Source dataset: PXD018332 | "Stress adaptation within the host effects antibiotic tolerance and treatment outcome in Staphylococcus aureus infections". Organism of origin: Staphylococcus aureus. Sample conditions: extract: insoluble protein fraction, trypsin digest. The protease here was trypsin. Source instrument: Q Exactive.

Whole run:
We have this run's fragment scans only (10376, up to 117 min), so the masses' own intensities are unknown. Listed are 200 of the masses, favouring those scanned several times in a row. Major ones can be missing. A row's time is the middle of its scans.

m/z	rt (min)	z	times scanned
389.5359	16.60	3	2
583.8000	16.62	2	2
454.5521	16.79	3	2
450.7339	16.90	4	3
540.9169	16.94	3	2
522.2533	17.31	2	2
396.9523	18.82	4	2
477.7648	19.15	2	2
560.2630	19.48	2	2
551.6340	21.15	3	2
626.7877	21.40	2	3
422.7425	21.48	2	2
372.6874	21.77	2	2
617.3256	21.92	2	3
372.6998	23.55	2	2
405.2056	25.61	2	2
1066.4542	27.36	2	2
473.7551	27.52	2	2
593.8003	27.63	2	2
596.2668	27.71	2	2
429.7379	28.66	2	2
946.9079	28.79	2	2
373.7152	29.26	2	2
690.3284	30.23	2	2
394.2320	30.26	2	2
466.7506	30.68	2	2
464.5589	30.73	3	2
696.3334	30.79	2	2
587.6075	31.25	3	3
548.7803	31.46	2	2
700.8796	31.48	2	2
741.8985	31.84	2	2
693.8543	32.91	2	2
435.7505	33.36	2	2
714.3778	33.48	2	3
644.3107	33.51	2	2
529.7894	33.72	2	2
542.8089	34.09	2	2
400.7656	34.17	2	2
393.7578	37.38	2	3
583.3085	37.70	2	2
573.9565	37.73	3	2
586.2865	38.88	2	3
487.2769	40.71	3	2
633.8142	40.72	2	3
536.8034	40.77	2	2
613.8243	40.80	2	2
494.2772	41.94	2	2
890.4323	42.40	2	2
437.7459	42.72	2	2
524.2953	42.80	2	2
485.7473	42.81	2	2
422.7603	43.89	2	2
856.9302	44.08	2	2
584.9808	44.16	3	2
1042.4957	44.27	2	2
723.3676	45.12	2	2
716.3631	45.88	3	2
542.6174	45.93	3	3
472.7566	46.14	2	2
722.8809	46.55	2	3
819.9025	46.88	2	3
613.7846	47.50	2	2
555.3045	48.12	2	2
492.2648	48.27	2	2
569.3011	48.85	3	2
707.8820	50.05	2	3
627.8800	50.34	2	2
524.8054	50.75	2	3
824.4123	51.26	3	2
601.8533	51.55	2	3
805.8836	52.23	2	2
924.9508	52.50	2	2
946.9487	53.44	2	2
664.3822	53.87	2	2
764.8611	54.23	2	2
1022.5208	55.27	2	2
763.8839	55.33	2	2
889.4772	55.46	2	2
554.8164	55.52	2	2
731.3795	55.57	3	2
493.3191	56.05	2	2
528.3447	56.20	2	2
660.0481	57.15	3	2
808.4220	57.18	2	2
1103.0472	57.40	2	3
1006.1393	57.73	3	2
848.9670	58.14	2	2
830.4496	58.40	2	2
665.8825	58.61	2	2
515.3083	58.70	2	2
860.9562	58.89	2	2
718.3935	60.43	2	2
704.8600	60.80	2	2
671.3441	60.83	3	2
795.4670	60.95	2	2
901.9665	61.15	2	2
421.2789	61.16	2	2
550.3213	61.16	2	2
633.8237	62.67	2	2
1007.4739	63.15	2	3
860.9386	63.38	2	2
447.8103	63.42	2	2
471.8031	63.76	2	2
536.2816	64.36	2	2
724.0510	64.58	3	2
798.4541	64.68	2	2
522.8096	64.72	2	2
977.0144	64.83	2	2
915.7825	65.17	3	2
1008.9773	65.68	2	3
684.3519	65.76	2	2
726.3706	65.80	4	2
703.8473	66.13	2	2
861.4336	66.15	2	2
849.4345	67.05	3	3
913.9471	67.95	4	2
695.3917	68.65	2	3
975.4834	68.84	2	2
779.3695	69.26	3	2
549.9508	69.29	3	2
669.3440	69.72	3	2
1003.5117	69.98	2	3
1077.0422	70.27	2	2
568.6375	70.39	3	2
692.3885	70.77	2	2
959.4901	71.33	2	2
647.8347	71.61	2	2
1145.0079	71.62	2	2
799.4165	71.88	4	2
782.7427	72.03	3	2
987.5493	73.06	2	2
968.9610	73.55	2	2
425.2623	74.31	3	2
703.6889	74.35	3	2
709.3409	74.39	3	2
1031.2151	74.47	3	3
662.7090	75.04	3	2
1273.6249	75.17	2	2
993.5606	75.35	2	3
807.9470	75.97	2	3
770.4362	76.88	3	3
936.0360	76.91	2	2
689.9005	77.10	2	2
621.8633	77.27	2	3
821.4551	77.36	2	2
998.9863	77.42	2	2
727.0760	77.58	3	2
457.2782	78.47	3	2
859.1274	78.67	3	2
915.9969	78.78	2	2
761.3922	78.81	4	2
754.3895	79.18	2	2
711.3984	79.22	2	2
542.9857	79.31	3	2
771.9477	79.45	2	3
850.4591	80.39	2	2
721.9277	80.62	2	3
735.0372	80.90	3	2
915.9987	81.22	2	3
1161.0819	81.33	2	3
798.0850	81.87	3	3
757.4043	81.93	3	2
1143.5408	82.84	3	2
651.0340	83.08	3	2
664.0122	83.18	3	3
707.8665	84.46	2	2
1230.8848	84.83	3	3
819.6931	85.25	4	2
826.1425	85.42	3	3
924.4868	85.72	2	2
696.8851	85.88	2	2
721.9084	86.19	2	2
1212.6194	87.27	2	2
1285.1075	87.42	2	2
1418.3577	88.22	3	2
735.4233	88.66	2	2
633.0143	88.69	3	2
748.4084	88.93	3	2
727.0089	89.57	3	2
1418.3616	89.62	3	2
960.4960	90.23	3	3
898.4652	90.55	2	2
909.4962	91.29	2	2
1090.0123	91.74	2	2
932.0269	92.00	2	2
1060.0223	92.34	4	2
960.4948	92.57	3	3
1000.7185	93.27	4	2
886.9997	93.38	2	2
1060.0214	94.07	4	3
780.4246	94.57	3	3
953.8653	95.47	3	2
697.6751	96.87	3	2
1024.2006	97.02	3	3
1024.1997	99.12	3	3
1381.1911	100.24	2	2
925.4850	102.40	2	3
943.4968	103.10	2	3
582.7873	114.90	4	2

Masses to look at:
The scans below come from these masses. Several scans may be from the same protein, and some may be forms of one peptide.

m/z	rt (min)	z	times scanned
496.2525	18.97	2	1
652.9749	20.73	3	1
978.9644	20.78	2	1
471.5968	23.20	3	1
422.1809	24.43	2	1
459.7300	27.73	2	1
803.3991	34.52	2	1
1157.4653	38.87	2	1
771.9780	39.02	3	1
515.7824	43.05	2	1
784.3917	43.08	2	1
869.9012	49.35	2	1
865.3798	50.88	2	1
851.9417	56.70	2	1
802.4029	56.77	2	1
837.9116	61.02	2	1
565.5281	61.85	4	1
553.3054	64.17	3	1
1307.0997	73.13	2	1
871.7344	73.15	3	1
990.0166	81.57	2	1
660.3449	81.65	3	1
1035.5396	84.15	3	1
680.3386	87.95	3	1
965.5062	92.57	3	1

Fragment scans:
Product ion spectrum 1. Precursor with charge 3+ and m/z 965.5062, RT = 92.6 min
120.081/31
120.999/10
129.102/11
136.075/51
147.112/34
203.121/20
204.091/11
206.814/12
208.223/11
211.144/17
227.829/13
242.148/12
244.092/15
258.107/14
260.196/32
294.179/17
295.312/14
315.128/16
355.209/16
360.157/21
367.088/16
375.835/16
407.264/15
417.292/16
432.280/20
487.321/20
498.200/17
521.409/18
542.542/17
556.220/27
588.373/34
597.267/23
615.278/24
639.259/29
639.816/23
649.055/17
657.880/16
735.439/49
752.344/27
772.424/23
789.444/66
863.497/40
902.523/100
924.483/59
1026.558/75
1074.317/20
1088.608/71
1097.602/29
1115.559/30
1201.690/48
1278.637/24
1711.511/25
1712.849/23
Proposed peptide: MVEPSAPLVPIDDDTLLWINSGVATLK
Estimated confidence: 0.90
Source protein: Alanine--tRNA ligase (alaS, P67010)
Ions assigned: 902.523 = y_9, 1026.558 = y_19-H2O++, 1088.608 = y_10, 789.444 = y_8, 924.483 = b_9, 1201.690 = y_11, 588.373 = y_6, 147.112 = y_1, 260.196 = y_2, 556.220 = internal PIDDD, 615.278 = b_6, 772.424 = y_8-NH3, 597.267 = b_6-H2O, 360.157 = b_3, 203.121 = a_2, 432.280 = y_4, 211.144 = internal PL, 407.264 = internal PLVP, 129.102 = y_1-H2O

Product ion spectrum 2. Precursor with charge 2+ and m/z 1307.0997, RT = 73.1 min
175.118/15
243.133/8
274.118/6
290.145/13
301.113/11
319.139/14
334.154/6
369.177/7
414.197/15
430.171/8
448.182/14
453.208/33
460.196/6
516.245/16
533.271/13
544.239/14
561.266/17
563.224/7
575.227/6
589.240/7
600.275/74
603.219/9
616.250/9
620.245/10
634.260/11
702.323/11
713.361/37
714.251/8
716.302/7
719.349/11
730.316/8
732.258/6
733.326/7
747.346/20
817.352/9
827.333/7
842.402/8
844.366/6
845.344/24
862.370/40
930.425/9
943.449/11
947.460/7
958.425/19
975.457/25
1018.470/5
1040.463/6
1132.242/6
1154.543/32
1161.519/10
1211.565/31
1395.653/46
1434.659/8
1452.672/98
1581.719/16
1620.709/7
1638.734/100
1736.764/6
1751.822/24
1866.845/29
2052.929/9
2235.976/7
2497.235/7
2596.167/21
Proposed peptide: IEGNFWDIGEGPSGPNTEIFYDR
Estimated confidence: 0.99
Source protein: Alanine--tRNA ligase (alaS, P67010)
Ions assigned: 1638.734 = y_15, 1452.672 = y_13, 600.275 = y_4, 1395.653 = y_12, 862.370 = b_7, 713.361 = y_5, 453.208 = y_3, 1154.543 = y_9, 1211.565 = y_10, 1866.845 = y_17, 975.457 = b_8, 1751.822 = y_16, 845.344 = b_7-NH3, 747.346 = b_6, 958.425 = b_8-NH3, 561.266 = b_5, 1581.719 = y_14, 414.197 = b_4, 175.118 = y_1, 448.182 = internal EGNF, 544.239 = b_5-NH3, 319.139 = internal GNF, 290.145 = y_2, 533.271 = a_5, 943.449 = y_7, 719.349 = a_6, 301.113 = internal EGN, 1161.519 = b_10, 2052.929 = y_18, 730.316 = b_6-NH3, 243.133 = b_2, 842.402 = y_6, 1434.659 = y_13-H2O, 947.460 = a_8, 563.224 = internal NFWD, 844.366 = b_7-H2O, 334.154 = internal FW, 1040.463 = y_8-NH3

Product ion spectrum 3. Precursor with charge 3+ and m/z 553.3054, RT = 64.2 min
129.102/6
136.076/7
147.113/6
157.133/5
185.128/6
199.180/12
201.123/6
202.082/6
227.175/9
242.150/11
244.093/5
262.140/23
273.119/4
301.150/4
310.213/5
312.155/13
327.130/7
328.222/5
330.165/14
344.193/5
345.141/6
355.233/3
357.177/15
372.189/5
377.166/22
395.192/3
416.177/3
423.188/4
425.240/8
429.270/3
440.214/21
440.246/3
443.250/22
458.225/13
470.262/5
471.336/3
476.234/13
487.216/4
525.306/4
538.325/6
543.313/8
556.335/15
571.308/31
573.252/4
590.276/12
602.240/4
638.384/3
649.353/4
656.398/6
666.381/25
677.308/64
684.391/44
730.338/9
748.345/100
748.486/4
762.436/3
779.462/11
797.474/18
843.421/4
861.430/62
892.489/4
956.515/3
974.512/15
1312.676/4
Proposed peptide: LQDTIIILASNVDDK
Estimated confidence: 0.99
Source protein: Alanine--tRNA ligase (alaS, P67010)
Ions assigned: 748.345 = y_7, 677.308 = y_6, 861.430 = y_8, 684.391 = b_6, 571.308 = b_5, 666.381 = b_6-H2O, 262.140 = y_2, 443.250 = internal DTII, 377.166 = y_3, 440.214 = b_4-H2O, 797.474 = b_7, 974.512 = y_9, 357.177 = b_3, 330.165 = internal DTI, 458.225 = b_4, 312.155 = internal DTI-H2O, 476.234 = y_4, 590.276 = y_5, 199.180 = internal II-CO, 242.150 = b_2, 779.462 = b_7-H2O, 227.175 = internal II, 730.338 = y_7-H2O, 543.313 = a_5, 327.130 = internal QDT-H2O, 129.102 = y_1-H2O, 656.398 = a_6, 345.141 = internal QDT, 185.128 = internal LA, 147.113 = y_1, 202.082 = internal SN, 244.093 = internal QD, 157.133 = internal LA-CO, 372.189 = internal ASNV, 310.213 = internal TII-H2O, 328.222 = internal TII, 273.119 = internal ASN, 573.252 = y_5-NH3, 301.150 = internal SNV, 843.421 = y_8-H2O, 416.177 = internal SNVD

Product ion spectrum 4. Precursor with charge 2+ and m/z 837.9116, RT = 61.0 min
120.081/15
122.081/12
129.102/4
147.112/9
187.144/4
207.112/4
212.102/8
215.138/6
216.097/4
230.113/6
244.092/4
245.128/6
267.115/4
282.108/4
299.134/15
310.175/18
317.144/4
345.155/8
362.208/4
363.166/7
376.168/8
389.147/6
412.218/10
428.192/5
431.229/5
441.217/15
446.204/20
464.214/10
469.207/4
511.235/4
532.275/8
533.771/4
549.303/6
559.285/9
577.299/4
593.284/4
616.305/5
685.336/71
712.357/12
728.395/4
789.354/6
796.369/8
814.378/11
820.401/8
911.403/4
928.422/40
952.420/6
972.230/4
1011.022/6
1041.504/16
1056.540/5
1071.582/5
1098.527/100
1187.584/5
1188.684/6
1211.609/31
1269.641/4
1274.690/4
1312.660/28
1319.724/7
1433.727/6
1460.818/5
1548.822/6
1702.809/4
Proposed peptide: FSQTLGINEPFMYK
Estimated confidence: 0.99
Source protein: Alanine--tRNA ligase (alaS, P67010)
Ions assigned: 1098.527 = y_9, 685.336 = y_5, 928.422 = y_7, 1211.609 = y_10, 1312.660 = y_11, 446.204 = b_4-H2O, 310.175 = y_2, 1041.504 = y_8, 120.081 = imm(F), 299.134 = internal SQT-H2O, 441.217 = y_3, 814.378 = y_6, 464.214 = b_4, 559.285 = b_5-H2O, 147.112 = y_1, 345.155 = b_3-H2O, 796.369 = y_6-H2O, 212.102 = internal QT-H2O, 376.168 = internal PFM, 363.166 = b_3, 549.303 = a_5, 215.138 = internal TL, 245.128 = internal PF, 230.113 = internal QT, 616.305 = b_6-H2O, 129.102 = y_1-H2O, 911.403 = y_7-NH3, 216.097 = internal SQ, 187.144 = internal TL-CO, 207.112 = a_2, 577.299 = b_5, 317.144 = internal SQT, 244.092 = internal NE

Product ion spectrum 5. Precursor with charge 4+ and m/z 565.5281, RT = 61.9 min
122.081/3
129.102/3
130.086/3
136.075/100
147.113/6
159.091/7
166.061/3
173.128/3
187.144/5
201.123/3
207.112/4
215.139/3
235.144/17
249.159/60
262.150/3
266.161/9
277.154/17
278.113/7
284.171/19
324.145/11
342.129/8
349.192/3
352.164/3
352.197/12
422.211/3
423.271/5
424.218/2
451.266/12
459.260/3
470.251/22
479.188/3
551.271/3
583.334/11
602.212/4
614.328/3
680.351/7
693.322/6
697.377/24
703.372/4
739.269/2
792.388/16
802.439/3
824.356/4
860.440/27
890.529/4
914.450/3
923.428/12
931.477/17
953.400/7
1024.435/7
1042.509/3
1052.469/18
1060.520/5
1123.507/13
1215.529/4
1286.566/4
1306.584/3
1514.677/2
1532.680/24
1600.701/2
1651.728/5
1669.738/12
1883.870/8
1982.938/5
Proposed peptide: LYVTIHPEDMEAYNIWHK
Estimated confidence: 0.99
Source protein: Alanine--tRNA ligase (alaS, P67010)
Ions assigned: 136.075 = imm(Y), 249.159 = a_2, 860.440 = y_6, 1532.680 = y_12, 697.377 = y_5, 470.251 = y_3, 284.171 = y_2, 931.477 = y_7, 277.154 = b_2, 352.197 = internal TIH, 1669.738 = y_13, 451.266 = internal VTIH, 324.145 = internal WH, 583.334 = y_4, 266.161 = y_2-H2O, 1883.870 = y_15, 342.129 = internal PED, 159.091 = imm(W), 278.113 = internal YN, 680.351 = y_5-NH3, 147.113 = y_1, 1060.520 = y_8, 1651.728 = y_13-H2O, 187.144 = internal TI-CO, 1982.938 = y_16, 602.212 = internal PEDME, 479.188 = internal HPED, 201.123 = internal VT, 1042.509 = y_8-H2O, 215.139 = internal TI, 914.450 = y_7-NH3, 129.102 = y_1-H2O, 130.086 = y_1-NH3, 1306.584 = y_10, 349.192 = y_5++, 173.128 = internal VT-CO, 459.260 = b_4-H2O, 551.271 = internal NIWH, 422.211 = y_6-NH3++, 1514.677 = y_12-H2O

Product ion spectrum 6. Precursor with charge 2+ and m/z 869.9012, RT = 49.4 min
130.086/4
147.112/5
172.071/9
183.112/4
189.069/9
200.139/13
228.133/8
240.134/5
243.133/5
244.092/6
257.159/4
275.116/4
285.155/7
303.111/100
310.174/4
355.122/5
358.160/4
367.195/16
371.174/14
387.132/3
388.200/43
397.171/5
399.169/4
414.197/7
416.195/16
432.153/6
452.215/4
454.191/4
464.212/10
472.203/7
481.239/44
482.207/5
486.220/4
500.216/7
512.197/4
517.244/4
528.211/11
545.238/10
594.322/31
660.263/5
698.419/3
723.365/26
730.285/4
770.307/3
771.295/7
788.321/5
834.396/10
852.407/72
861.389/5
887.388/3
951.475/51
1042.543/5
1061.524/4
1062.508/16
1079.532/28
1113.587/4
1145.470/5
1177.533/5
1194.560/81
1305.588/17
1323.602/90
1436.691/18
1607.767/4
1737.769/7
Proposed peptide: MGNIEDQVEEINGYK
Estimated confidence: 0.99
Source protein: Alanine--tRNA ligase (alaS, P67010)
Ions assigned: 303.111 = b_3, 1323.602 = y_11, 1194.560 = y_10, 852.407 = y_7, 951.475 = y_8, 481.239 = y_4, 388.200 = a_4, 594.322 = y_5, 1079.532 = y_9, 723.365 = y_6, 1436.691 = y_12, 1305.588 = y_11-H2O, 416.195 = b_4, 367.195 = y_3, 1062.508 = y_9-NH3, 200.139 = internal NI-CO, 528.211 = b_5-NH3, 464.212 = y_4-NH3, 834.396 = y_7-H2O, 545.238 = b_5, 172.071 = internal GN, 189.069 = b_2, 228.133 = internal NI, 414.197 = internal GNIE, 771.295 = b_7-NH3, 285.155 = internal GNI, 472.203 = internal NIED, 244.092 = internal DQ, 1177.533 = y_10-NH3, 788.321 = b_7, 243.133 = internal IE, 861.389 = precursor-NH3++, 147.112 = y_1, 1145.470 = b_10, 660.263 = b_6, 275.116 = a_3, 310.174 = y_2, 130.086 = y_1-NH3, 358.160 = internal IED, 399.169 = b_4-NH3, 486.220 = internal IEDQ, 517.244 = a_5, 1061.524 = y_9-H2O, 887.388 = b_8, 770.307 = b_7-H2O

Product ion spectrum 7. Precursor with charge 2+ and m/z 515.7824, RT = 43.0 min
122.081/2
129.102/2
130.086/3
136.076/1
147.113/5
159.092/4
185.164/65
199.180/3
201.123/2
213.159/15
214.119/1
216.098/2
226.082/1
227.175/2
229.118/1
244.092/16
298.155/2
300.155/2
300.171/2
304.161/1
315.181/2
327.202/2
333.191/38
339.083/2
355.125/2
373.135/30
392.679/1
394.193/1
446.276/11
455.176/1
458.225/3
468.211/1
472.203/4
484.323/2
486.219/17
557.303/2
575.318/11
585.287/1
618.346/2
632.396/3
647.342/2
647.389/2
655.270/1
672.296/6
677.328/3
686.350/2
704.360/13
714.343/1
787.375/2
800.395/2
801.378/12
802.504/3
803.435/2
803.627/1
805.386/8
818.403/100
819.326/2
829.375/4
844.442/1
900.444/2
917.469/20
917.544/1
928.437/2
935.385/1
Proposed peptide: LVNEEIWK
Estimated confidence: 0.99
Source protein: Alanine--tRNA ligase (alaS, P67010)
Ions assigned: 818.403 = y_6, 185.164 = a_2, 333.191 = y_2, 373.135 = internal NEE, 917.469 = y_7, 486.219 = internal NEEI, 244.092 = internal NE, 213.159 = b_2, 704.360 = y_5, 801.378 = y_6-NH3, 446.276 = y_3, 575.318 = y_4, 147.113 = y_1, 159.092 = imm(W), 472.203 = internal VNEE, 130.086 = y_1-NH3, 557.303 = y_4-H2O, 686.350 = y_5-H2O, 900.444 = y_7-NH3, 216.098 = internal NE-CO, 315.181 = y_2-H2O, 129.102 = y_1-H2O, 300.171 = internal IW, 800.395 = y_6-H2O, 327.202 = b_3, 355.125 = internal NEE-H2O, 585.287 = b_5, 214.119 = internal VN, 226.082 = internal NE-H2O

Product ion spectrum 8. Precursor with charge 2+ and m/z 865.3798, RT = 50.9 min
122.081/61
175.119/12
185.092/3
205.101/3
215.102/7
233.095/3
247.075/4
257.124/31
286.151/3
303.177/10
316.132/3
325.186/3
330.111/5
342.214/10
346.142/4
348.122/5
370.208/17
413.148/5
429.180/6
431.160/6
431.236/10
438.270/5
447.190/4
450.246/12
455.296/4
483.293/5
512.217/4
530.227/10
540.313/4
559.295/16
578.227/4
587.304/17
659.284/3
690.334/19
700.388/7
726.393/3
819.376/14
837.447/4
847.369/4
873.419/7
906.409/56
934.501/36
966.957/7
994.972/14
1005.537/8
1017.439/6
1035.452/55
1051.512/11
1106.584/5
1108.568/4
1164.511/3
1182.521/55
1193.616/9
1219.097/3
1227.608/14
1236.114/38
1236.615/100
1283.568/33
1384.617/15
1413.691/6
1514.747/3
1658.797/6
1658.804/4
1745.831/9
Proposed peptide: VDMTTFESEMQQQR
Estimated confidence: 0.99
Source protein: Alanine--tRNA ligase (alaS, P67010)
Ions assigned: 906.409 = y_7, 1182.521 = y_9, 1035.452 = y_8, 1283.568 = y_10, 690.334 = y_5, 559.295 = y_4, 1384.617 = y_11, 819.376 = y_6, 175.119 = y_1, 431.236 = y_3, 303.177 = y_2, 530.227 = b_5-H2O, 215.102 = b_2, 1017.439 = y_8-H2O, 429.180 = b_4-H2O, 330.111 = internal DMT-H2O, 348.122 = internal DMT, 447.190 = b_4, 346.142 = b_3, 1164.511 = y_9-H2O, 286.151 = y_2-NH3

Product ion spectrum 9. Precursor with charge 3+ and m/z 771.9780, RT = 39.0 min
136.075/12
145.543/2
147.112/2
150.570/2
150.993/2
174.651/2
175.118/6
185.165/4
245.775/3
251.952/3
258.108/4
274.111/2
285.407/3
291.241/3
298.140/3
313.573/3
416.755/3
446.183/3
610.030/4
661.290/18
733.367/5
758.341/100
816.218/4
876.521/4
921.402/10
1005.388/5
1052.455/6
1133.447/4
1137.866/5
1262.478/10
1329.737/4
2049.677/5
Proposed peptide: GEAYGQDDPAEEMYPGGENER
Estimated confidence: 0.90
Source protein: Alanine--tRNA ligase (alaS, P67010)
Ions assigned: 758.341 = y_7, 661.290 = y_6, 136.075 = imm(Y), 1262.478 = b_12, 921.402 = y_8, 1052.455 = y_9, 175.118 = y_1, 1133.447 = b_11, 258.108 = b_3, 298.140 = internal PAE

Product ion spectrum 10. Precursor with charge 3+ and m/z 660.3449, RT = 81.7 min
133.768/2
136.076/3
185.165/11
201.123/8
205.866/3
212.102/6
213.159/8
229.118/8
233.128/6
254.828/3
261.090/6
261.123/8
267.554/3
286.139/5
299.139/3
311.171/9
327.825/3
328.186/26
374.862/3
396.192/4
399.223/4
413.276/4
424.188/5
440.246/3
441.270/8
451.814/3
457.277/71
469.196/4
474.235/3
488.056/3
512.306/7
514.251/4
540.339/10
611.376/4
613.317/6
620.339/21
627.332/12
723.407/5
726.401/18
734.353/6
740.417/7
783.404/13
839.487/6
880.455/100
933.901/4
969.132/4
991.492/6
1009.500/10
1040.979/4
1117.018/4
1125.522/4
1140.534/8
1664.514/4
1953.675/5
Proposed peptide: LVDIVADIMEPYYPNVK
Estimated confidence: 0.99
Source protein: Alanine--tRNA ligase (alaS, P67010)
Ions assigned: 880.455 = y_7, 457.277 = y_4, 328.186 = b_3, 620.339 = y_5, 726.401 = b_7, 783.404 = y_6, 185.165 = a_2, 1009.500 = y_8, 540.339 = b_5, 311.171 = internal PNV, 441.270 = b_4, 1140.534 = y_9, 201.123 = internal DI-CO, 213.159 = b_2, 229.118 = internal DI, 261.123 = internal PY, 212.102 = internal PN, 839.487 = b_8, 261.090 = internal ME, 734.353 = internal PYYPNV, 991.492 = y_8-H2O, 233.128 = internal PY-CO, 424.188 = internal PYY, 286.139 = internal VAD, 399.223 = internal DIVA, 413.276 = a_4, 611.376 = b_6, 440.246 = y_4-NH3, 136.076 = imm(Y), 474.235 = internal YPNV

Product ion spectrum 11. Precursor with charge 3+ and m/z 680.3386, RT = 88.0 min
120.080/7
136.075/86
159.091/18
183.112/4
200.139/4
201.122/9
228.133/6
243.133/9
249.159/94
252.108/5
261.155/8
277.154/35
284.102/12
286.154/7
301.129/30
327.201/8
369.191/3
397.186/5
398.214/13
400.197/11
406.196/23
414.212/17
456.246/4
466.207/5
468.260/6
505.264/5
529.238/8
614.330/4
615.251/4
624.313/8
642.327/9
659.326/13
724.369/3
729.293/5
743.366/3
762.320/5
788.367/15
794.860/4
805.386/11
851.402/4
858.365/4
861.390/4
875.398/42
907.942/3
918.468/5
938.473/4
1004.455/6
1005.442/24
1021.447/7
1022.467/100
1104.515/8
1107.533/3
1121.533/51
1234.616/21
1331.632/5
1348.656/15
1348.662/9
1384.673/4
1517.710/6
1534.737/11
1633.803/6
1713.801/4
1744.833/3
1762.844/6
Proposed peptide: YLEVWNLVFSEFNHNK
Estimated confidence: 0.99
Source protein: Alanine--tRNA ligase (alaS, P67010)
Ions assigned: 1022.467 = y_8, 249.159 = a_2, 136.075 = imm(Y), 1121.533 = y_9, 875.398 = y_7, 277.154 = b_2, 301.129 = internal WN, 1005.442 = y_8-NH3, 406.196 = b_3, 1234.616 = y_10, 159.091 = imm(W), 414.212 = internal WNL, 788.367 = y_6, 398.214 = y_3, 659.326 = y_5, 1534.737 = y_12, 400.197 = internal VWN, 805.386 = b_6, 1348.662 = y_11, 243.133 = internal LE, 261.155 = y_2, 327.201 = internal NLV, 1104.515 = y_9-NH3, 529.238 = internal EVWN, 120.080 = imm(F), 286.154 = internal VW, 1762.844 = y_14, 1633.803 = y_13, 228.133 = internal NL, 1004.455 = y_8-H2O, 1517.710 = y_12-NH3, 1331.632 = y_11-NH3, 918.468 = b_7, 252.108 = internal NH, 505.264 = b_4, 200.139 = internal NL-CO, 938.473 = y_15++, 858.365 = y_7-NH3, 1744.833 = y_14-H2O

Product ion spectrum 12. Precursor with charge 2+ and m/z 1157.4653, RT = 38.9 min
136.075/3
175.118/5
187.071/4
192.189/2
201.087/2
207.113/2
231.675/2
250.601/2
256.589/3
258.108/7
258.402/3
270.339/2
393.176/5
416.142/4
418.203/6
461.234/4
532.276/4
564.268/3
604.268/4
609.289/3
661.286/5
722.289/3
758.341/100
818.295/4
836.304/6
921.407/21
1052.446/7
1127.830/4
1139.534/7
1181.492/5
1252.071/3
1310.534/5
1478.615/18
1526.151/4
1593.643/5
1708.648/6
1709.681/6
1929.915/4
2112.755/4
The same neutral mass as scan 9, at another charge and at about the same time. Shared peaks include scan 9's b_3, y_1, y_6, y_7, y_8 and y_9.
Proposed peptide: GEAYGQDDPAEEMYPGGENER
Estimated confidence: 0.99
Source protein: Alanine--tRNA ligase (alaS, P67010)
Ions assigned: 758.341 = y_7, 921.407 = y_8, 1478.615 = y_13, 1052.446 = y_9, 258.108 = b_3, 418.203 = y_3, 836.304 = b_8, 1593.643 = y_14, 661.286 = y_6, 175.118 = y_1, 1181.492 = y_10, 1310.534 = y_11, 416.142 = internal GQDD, 604.268 = y_5, 818.295 = b_8-H2O, 187.071 = b_2, 136.075 = imm(Y), 201.087 = internal EA

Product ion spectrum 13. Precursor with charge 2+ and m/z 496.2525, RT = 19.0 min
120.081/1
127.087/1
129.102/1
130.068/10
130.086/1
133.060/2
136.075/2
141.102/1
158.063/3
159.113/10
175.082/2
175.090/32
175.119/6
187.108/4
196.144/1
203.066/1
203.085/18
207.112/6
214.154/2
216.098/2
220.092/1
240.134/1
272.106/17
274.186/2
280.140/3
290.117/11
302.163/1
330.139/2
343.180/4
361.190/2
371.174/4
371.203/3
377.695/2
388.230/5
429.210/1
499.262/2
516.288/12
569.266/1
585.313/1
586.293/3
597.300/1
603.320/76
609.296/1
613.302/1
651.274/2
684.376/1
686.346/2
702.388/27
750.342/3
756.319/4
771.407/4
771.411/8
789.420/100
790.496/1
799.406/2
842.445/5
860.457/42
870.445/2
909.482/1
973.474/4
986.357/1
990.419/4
Proposed peptide: MASVSQNVR
Estimated confidence: 0.99
Source protein: Alanine--tRNA ligase (alaS, P67010)
Ions assigned: 789.420 = y_7, 603.320 = y_5, 860.457 = y_8, 175.090 = a_2, 702.388 = y_6, 203.085 = b_2, 272.106 = b_3-H2O, 516.288 = y_4, 290.117 = b_3, 159.113 = internal SV-CO, 771.411 = y_7-H2O, 175.119 = y_1, 842.445 = y_8-H2O, 388.230 = y_3, 371.174 = b_4-H2O, 187.108 = internal SV, 586.293 = y_5-NH3, 371.203 = y_3-NH3, 274.186 = y_2, 216.098 = internal SQ, 330.139 = internal SQN, 499.262 = y_4-NH3, 429.210 = internal VSQN, 302.163 = y_5++, 585.313 = y_5-H2O, 684.376 = y_6-H2O

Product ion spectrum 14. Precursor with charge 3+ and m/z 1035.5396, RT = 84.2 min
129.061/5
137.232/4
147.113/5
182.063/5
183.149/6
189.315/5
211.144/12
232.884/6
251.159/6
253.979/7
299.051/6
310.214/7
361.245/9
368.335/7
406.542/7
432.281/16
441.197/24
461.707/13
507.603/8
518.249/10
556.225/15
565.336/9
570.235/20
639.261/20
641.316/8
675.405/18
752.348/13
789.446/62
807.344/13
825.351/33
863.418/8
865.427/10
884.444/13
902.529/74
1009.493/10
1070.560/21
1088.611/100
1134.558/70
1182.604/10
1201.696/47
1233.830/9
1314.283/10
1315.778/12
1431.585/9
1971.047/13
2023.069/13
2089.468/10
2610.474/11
Relative to scan 1, this peptide measures about 210.10 Da heavier. The peaks in common include scan 1's y_1, y_4, y_8, y_9, y_10 and y_11. Moved by the same mass: scan 1's b_9 to 1134.558 (b_11 here).
Proposed peptide: GHM(+15.99)VEPSAPLVPIDDDTLLWINSGVATLK
Estimated confidence: 0.99
Source protein: Alanine--tRNA ligase (alaS, P67010)
Ions assigned: 1088.611 = y_10, 902.529 = y_9, 1134.558 = b_11, 789.446 = y_8, 1201.696 = y_11, 825.351 = b_8, 441.197 = b_4, 1070.560 = b_11-CH4SO, 570.235 = b_5, 675.405 = y_7, 432.281 = y_4, 556.225 = internal PIDDD, 461.707 = b_9++, 1971.047 = y_18, 807.344 = b_8-H2O, 211.144 = internal PL, 518.249 = b_10++, 565.336 = internal PSAPLV, 361.245 = y_3, 310.214 = internal PLV, 183.149 = internal PL-CO, 147.113 = y_1

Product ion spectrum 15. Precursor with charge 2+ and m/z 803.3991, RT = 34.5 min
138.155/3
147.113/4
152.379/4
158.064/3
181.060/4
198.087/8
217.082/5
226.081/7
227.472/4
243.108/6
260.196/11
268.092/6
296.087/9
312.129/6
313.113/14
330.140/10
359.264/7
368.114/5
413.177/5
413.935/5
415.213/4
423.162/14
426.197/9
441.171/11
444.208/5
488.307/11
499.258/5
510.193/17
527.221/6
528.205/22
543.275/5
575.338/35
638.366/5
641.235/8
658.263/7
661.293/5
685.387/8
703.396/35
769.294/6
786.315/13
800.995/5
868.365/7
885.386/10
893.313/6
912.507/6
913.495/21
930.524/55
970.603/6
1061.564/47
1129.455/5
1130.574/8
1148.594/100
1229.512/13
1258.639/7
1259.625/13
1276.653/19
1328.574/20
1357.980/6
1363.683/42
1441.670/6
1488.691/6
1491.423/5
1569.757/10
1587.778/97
Proposed peptide: QNSQSMQVQSEVLK
Estimated confidence: 0.99
Source protein: Alanine--tRNA ligase (alaS, P67010)
Ions assigned: 1148.594 = y_10, 930.524 = y_8, 1061.564 = y_9, 1363.683 = y_12, 575.338 = y_5, 703.396 = y_6, 528.205 = b_5-NH3, 913.495 = y_8-NH3, 1328.574 = b_12-H2O, 1276.653 = y_11, 313.113 = b_3-NH3, 1259.625 = y_11-NH3, 1229.512 = b_11-H2O, 786.315 = b_7-H2O, 260.196 = y_2, 441.171 = b_4-NH3, 488.307 = y_4, 330.140 = b_3, 885.386 = b_8-H2O, 685.387 = y_6-H2O, 1130.574 = y_10-H2O, 359.264 = y_3, 658.263 = b_6-H2O, 1258.639 = y_11-H2O, 226.081 = b_2-NH3, 1441.670 = b_13-H2O, 912.507 = y_8-H2O, 312.129 = b_3-H2O, 527.221 = b_5-H2O, 243.108 = b_2, 217.082 = internal SE, 444.208 = internal VQSE, 147.113 = y_1

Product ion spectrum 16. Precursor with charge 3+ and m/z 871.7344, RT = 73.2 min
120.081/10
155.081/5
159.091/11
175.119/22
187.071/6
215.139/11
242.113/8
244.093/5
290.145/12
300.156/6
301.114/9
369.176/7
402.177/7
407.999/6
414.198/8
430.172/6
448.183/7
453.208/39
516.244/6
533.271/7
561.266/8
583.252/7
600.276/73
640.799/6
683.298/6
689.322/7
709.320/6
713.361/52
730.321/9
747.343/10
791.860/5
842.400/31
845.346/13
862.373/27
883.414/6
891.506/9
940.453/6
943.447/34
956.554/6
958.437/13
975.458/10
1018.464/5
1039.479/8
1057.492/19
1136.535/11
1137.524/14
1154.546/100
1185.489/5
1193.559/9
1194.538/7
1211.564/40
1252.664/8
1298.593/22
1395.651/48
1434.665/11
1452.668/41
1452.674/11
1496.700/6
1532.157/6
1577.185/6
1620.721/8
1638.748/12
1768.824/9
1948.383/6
Same neutral mass as scan 2, in a different charge state and at about the same time. Shared peaks include scan 2's y_5, y_6, y_7, y_9, y_10, y_12, y_13 and y_15.
Proposed peptide: IEGNFWDIGEGPSGPNTEIFYDR
Estimated confidence: 0.99
Source protein: Alanine--tRNA ligase (alaS, P67010)
Ions assigned: 1154.546 = y_9, 600.276 = y_4, 713.361 = y_5, 1395.651 = y_12, 1211.564 = y_10, 453.208 = y_3, 943.447 = y_7, 842.400 = y_6, 862.373 = b_7, 1298.593 = y_11, 175.119 = y_1, 1057.492 = y_8, 1137.524 = y_9-NH3, 845.346 = b_7-NH3, 958.437 = b_8-NH3, 1638.748 = y_15, 290.145 = y_2, 215.139 = a_2, 159.091 = imm(W), 1434.665 = y_13-H2O, 1136.535 = y_9-H2O, 1452.674 = y_13, 120.081 = imm(F), 975.458 = b_8, 747.343 = b_6, 301.114 = internal EGN, 730.321 = b_6-NH3, 1193.559 = y_10-H2O, 1039.479 = y_8-H2O, 1620.721 = y_15-H2O, 561.266 = b_5, 242.113 = internal GPS, 414.198 = b_4, 448.183 = internal EGNF, 689.322 = y_12-H2O++, 583.252 = y_4-NH3, 533.271 = a_5, 1194.538 = y_10-NH3, 187.071 = internal EG, 300.156 = b_3, 640.799 = y_11-H2O++, 155.081 = internal GP, 244.093 = internal GEG

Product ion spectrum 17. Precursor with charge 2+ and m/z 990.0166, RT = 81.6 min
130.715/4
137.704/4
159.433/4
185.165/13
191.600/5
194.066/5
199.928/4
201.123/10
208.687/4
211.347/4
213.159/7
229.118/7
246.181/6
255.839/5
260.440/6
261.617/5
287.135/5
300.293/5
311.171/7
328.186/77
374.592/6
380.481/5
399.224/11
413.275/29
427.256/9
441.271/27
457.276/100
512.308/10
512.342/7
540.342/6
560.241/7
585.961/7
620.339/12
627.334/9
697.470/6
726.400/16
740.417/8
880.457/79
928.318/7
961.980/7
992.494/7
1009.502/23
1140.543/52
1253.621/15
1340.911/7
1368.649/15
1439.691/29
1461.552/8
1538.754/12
Same neutral mass as scan 10, at another charge and at about the same time. Shared peaks include scan 10's b_4, b_5, b_7, y_4, y_5, y_7, y_8 and y_9.
Proposed peptide: LVDIVADIMEPYYPNVK
Estimated confidence: 0.99
Source protein: Alanine--tRNA ligase (alaS, P67010)
Ions assigned: 457.276 = y_4, 880.457 = y_7, 328.186 = b_3, 1140.543 = y_9, 413.275 = a_4, 1439.691 = y_12, 441.271 = b_4, 1009.502 = y_8, 726.400 = b_7, 1253.621 = y_10, 1368.649 = y_11, 185.165 = a_2, 620.339 = y_5, 1538.754 = y_13, 399.224 = internal DIVA, 201.123 = internal DI-CO, 427.256 = internal VDIV, 213.159 = b_2, 229.118 = internal DI, 512.342 = a_5, 311.171 = internal PNV, 540.342 = b_5, 246.181 = y_2

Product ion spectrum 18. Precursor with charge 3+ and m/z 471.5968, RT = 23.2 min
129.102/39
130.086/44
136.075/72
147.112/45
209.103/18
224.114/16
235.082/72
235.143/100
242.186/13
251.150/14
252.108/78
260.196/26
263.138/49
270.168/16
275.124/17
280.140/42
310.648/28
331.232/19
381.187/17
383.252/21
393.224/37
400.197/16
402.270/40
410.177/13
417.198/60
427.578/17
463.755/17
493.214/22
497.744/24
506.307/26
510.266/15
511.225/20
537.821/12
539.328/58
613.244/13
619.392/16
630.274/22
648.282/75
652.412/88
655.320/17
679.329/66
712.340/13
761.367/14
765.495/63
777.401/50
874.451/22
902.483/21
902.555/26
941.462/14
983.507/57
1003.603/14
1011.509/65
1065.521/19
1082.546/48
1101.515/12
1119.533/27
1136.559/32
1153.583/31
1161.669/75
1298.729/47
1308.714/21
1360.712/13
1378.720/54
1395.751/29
Proposed peptide: NHSATHLLHAALK
Estimated confidence: 0.99
Source protein: Alanine--tRNA ligase (alaS, P67010)
Ions assigned: 652.412 = y_6, 252.108 = b_2, 648.282 = b_6, 1161.669 = y_11, 235.082 = b_2-NH3, 1011.509 = b_9, 765.495 = y_7, 539.328 = y_5, 1082.546 = b_10, 1298.729 = y_12, 147.112 = y_1, 130.086 = y_1-NH3, 280.140 = internal HAA, 402.270 = y_4, 129.102 = y_1-H2O, 393.224 = internal LHAA, 1136.559 = b_11-NH3, 1153.583 = b_11, 902.555 = y_8, 260.196 = y_2, 497.744 = b_9-NH3++, 630.274 = b_6-H2O, 874.451 = b_8, 493.214 = b_5-H2O, 383.252 = y_7++, 511.225 = b_5, 1065.521 = b_10-NH3, 331.232 = y_3, 209.103 = internal HA, 381.187 = b_7++, 224.114 = a_2, 270.168 = y_5++, 251.150 = internal HL, 761.367 = b_7, 1003.603 = y_9, 410.177 = b_4, 242.186 = y_2-H2O, 537.821 = y_10++

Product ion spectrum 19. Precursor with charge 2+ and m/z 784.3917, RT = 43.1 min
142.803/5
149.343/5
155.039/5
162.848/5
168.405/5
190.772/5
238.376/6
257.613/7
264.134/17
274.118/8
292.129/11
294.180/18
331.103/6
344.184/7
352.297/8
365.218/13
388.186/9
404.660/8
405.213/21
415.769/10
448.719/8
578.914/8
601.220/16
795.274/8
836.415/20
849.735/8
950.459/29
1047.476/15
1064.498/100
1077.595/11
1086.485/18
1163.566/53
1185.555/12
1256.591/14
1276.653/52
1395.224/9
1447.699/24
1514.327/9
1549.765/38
Proposed peptide: QYLVNNEQDVAFK
Estimated confidence: 0.99
Source protein: Alanine--tRNA ligase (alaS, P67010)
Ions assigned: 1064.498 = y_9, 1163.566 = y_10, 1276.653 = y_11, 950.459 = y_8, 405.213 = b_3, 836.415 = y_7, 294.180 = y_2, 1086.485 = b_9-H2O, 264.134 = a_2, 1047.476 = y_9-NH3, 1256.591 = b_11-H2O, 365.218 = y_3, 1185.555 = b_10-H2O, 292.129 = b_2, 388.186 = b_3-NH3, 274.118 = b_2-H2O

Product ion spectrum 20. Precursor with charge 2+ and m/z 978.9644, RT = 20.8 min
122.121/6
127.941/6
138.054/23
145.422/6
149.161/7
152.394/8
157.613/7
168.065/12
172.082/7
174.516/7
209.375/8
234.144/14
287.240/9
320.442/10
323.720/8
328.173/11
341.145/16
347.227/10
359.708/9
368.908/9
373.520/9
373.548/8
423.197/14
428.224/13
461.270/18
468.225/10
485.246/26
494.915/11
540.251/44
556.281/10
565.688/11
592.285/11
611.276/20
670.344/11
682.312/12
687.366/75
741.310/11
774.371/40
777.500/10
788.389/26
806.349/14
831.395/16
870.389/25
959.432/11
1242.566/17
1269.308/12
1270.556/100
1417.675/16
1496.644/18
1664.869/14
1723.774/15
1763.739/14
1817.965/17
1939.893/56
Proposed peptide: GGGRPDMAQGGGTQPENISK
Estimated confidence: 0.90
Source protein: Alanine--tRNA ligase (alaS, P67010)
Ions assigned: 1270.556 = b_14, 687.366 = y_6, 540.251 = b_6, 870.389 = b_9, 1496.644 = b_16, 461.270 = y_4, 1242.566 = a_14, 1417.675 = y_14, 341.145 = internal PEN, 1723.774 = b_18, 234.144 = y_2, 670.344 = y_6-NH3, 328.173 = b_4, 347.227 = y_3

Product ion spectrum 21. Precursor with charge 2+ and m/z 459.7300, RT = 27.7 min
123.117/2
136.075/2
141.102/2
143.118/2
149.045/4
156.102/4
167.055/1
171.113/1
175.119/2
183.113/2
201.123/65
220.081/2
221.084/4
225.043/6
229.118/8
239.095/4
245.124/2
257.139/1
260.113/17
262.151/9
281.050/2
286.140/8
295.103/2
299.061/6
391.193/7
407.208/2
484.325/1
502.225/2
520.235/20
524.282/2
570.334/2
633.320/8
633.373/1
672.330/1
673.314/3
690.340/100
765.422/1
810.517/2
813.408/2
Proposed peptide: DIGLEESR
Estimated confidence: 0.99
Source protein: Alanine--tRNA ligase (alaS, P67010)
Ions assigned: 690.340 = y_6, 201.123 = a_2, 520.235 = y_4, 262.151 = y_2, 229.118 = b_2, 286.140 = b_3, 633.320 = y_5, 391.193 = y_3, 673.314 = y_6-NH3, 143.118 = internal IG-CO, 175.119 = y_1, 502.225 = y_4-H2O, 245.124 = y_2-NH3, 171.113 = internal IG, 672.330 = y_6-H2O

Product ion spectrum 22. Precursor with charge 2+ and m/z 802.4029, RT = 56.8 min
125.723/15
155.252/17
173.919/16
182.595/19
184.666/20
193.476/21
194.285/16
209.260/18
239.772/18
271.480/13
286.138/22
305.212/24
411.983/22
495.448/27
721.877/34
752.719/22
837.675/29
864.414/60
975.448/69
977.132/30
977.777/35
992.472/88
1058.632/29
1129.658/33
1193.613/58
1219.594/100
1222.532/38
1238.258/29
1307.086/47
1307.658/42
Proposed peptide: GIDVNIQEMDIASAK
Estimated confidence: 0.90
Source protein: Alanine--tRNA ligase (alaS, P67010)
Ions assigned: 1219.594 = y_11, 992.472 = y_9, 975.448 = y_9-NH3, 864.414 = y_8, 286.138 = b_3

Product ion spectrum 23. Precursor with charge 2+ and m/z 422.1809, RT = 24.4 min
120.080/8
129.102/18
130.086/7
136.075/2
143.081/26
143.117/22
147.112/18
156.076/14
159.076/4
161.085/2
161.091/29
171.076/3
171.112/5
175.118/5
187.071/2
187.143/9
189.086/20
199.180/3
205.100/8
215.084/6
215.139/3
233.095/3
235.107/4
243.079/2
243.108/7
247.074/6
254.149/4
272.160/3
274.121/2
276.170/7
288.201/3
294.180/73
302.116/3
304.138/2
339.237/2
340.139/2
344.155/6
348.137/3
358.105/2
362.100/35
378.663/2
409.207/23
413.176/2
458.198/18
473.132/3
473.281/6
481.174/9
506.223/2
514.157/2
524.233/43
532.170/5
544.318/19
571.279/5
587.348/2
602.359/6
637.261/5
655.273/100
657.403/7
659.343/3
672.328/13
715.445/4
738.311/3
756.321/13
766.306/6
Proposed peptide: STMDDFK
Estimated confidence: 0.99
Source protein: Alanine--tRNA ligase (alaS, P67010)
Ions assigned: 655.273 = y_5, 294.180 = y_2, 524.233 = y_4, 362.100 = internal MDD, 161.091 = a_2, 409.207 = y_3, 189.086 = b_2, 147.112 = y_1, 129.102 = y_1-H2O, 756.321 = y_6, 120.080 = imm(F), 205.100 = internal TM-CO, 130.086 = y_1-NH3, 276.170 = y_2-H2O, 215.084 = internal TM-H2O, 247.074 = internal MD, 637.261 = y_5-H2O, 532.170 = b_5-H2O, 171.076 = b_2-H2O, 233.095 = internal TM, 302.116 = b_3-H2O, 738.311 = y_6-H2O, 413.176 = precursor-H2O++, 506.223 = y_4-H2O, 378.663 = y_6++

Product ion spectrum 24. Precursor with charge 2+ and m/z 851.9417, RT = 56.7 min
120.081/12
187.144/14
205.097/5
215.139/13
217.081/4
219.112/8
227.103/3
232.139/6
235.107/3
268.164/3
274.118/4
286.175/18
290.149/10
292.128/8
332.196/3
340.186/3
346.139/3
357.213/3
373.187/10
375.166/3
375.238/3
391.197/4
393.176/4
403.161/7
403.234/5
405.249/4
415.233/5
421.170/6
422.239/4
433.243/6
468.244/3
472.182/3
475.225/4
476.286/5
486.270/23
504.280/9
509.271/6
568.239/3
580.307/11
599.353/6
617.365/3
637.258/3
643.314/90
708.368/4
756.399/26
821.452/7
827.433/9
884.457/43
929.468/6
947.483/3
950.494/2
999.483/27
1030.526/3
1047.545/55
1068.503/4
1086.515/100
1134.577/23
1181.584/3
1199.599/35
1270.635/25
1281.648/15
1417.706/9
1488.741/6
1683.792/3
Proposed peptide: TIAFAISDGALPANEGR
Estimated confidence: 0.99
Source protein: Alanine--tRNA ligase (alaS, P67010)
Ions assigned: 1086.515 = y_11, 643.314 = y_6, 884.457 = y_9, 1199.599 = y_12, 999.483 = y_10, 756.399 = y_7, 1270.635 = y_13, 486.270 = b_5-H2O, 286.175 = b_3, 187.144 = a_2, 215.139 = b_2, 120.081 = imm(F), 290.149 = internal AFA, 504.280 = b_5, 827.433 = y_8, 1417.706 = y_14, 219.112 = internal AF, 232.139 = y_2, 433.243 = b_4, 1488.741 = y_15, 929.468 = b_10-H2O, 599.353 = b_6-H2O, 403.234 = internal IAFA, 415.233 = b_4-H2O, 476.286 = a_5, 475.225 = y_4, 405.249 = a_4, 1068.503 = y_11-H2O, 332.196 = internal IAF, 268.164 = b_3-H2O, 1181.584 = y_12-H2O, 947.483 = b_10, 617.365 = b_6

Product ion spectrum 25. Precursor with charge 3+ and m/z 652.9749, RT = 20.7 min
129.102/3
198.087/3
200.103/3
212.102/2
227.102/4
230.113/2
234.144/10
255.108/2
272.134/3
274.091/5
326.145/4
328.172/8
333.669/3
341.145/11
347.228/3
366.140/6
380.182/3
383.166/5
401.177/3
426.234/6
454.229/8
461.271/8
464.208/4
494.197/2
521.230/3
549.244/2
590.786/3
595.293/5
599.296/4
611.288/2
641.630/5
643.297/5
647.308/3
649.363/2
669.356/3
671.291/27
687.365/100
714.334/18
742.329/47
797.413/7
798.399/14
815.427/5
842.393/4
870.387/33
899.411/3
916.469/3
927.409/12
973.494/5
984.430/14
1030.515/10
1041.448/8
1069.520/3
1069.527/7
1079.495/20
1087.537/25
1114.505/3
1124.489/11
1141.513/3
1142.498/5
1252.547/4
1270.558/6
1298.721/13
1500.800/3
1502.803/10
The same neutral mass as scan 20, at another charge and at about the same time. Recurring here: that scan's b_4, b_9, b_14, y_2, y_3, y_4 and y_6.
Proposed peptide: GGGRPDMAQGGGTQPENISK
Estimated confidence: 0.99
Source protein: Alanine--tRNA ligase (alaS, P67010)
Ions assigned: 687.365 = y_6, 742.329 = b_8, 870.387 = b_9, 671.291 = b_7, 1087.537 = y_11, 714.334 = a_8, 798.399 = y_7-NH3, 984.430 = b_11, 927.409 = b_10, 1124.489 = b_13-H2O, 341.145 = internal PEN, 1030.515 = y_10, 234.144 = y_2, 454.229 = internal PENI, 461.271 = y_4, 328.172 = b_4, 1041.448 = b_12, 1069.527 = y_11-H2O, 797.413 = y_7-H2O, 1270.558 = b_14, 973.494 = y_9, 1142.498 = b_13, 815.427 = y_7, 643.297 = a_7, 842.393 = a_9, 599.296 = y_12-H2O++, 227.102 = internal PE, 1252.547 = b_14-H2O, 464.208 = b_10++, 1114.505 = a_13, 899.411 = a_10, 347.228 = y_3, 647.308 = precursor-NH3+++, 916.469 = y_8, 669.356 = y_6-H2O, 200.103 = internal AQ, 521.230 = b_12++, 129.102 = y_1-H2O, 212.102 = internal TQ-H2O, 230.113 = internal TQ

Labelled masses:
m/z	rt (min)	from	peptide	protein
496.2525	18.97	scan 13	MASVSQNVR	alaS
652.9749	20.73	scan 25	GGGRPDMAQGGGTQPENISK	alaS
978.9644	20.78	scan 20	GGGRPDMAQGGGTQPENISK	alaS
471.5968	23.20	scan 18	NHSATHLLHAALK	alaS
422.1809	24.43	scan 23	STMDDFK	alaS
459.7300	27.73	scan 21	DIGLEESR	alaS
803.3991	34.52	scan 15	QNSQSMQVQSEVLK	alaS
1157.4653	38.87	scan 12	GEAYGQDDPAEEMYPGGENER	alaS
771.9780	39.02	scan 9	GEAYGQDDPAEEMYPGGENER	alaS
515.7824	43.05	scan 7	LVNEEIWK	alaS
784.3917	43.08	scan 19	QYLVNNEQDVAFK	alaS
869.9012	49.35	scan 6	MGNIEDQVEEINGYK	alaS
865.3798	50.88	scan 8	VDMTTFESEMQQQR	alaS
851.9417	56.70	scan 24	TIAFAISDGALPANEGR	alaS
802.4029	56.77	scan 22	GIDVNIQEMDIASAK	alaS
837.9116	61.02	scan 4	FSQTLGINEPFMYK	alaS
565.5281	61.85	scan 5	LYVTIHPEDMEAYNIWHK	alaS
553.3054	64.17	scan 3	LQDTIIILASNVDDK	alaS
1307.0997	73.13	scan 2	IEGNFWDIGEGPSGPNTEIFYDR	alaS
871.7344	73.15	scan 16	IEGNFWDIGEGPSGPNTEIFYDR	alaS
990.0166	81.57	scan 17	LVDIVADIMEPYYPNVK	alaS
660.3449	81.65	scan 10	LVDIVADIMEPYYPNVK	alaS
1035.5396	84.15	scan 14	GHM(+15.99)VEPSAPLVPIDDDTLLWINSGVATLK	alaS
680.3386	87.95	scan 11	YLEVWNLVFSEFNHNK	alaS
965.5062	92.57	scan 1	MVEPSAPLVPIDDDTLLWINSGVATLK	alaS

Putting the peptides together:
- Scans 1, 2, 3, 4, 5, 6, 7, 8, 9, 10, 11, 12, 13, 14, 15, 16, 17, 18, 19, 20, 21, 22, 23, 24 and 25: 21 peptides of Alanine--tRNA ligase (alaS, P67010). These scans cover residues 21-49, 125-150, 154-213, 234-242, 264-276, 284-300, 314-344, 416-429, 437-450, 564-576, 616-638, 760-774, 790-796, 799-813 and 845-864 of its 876 residues.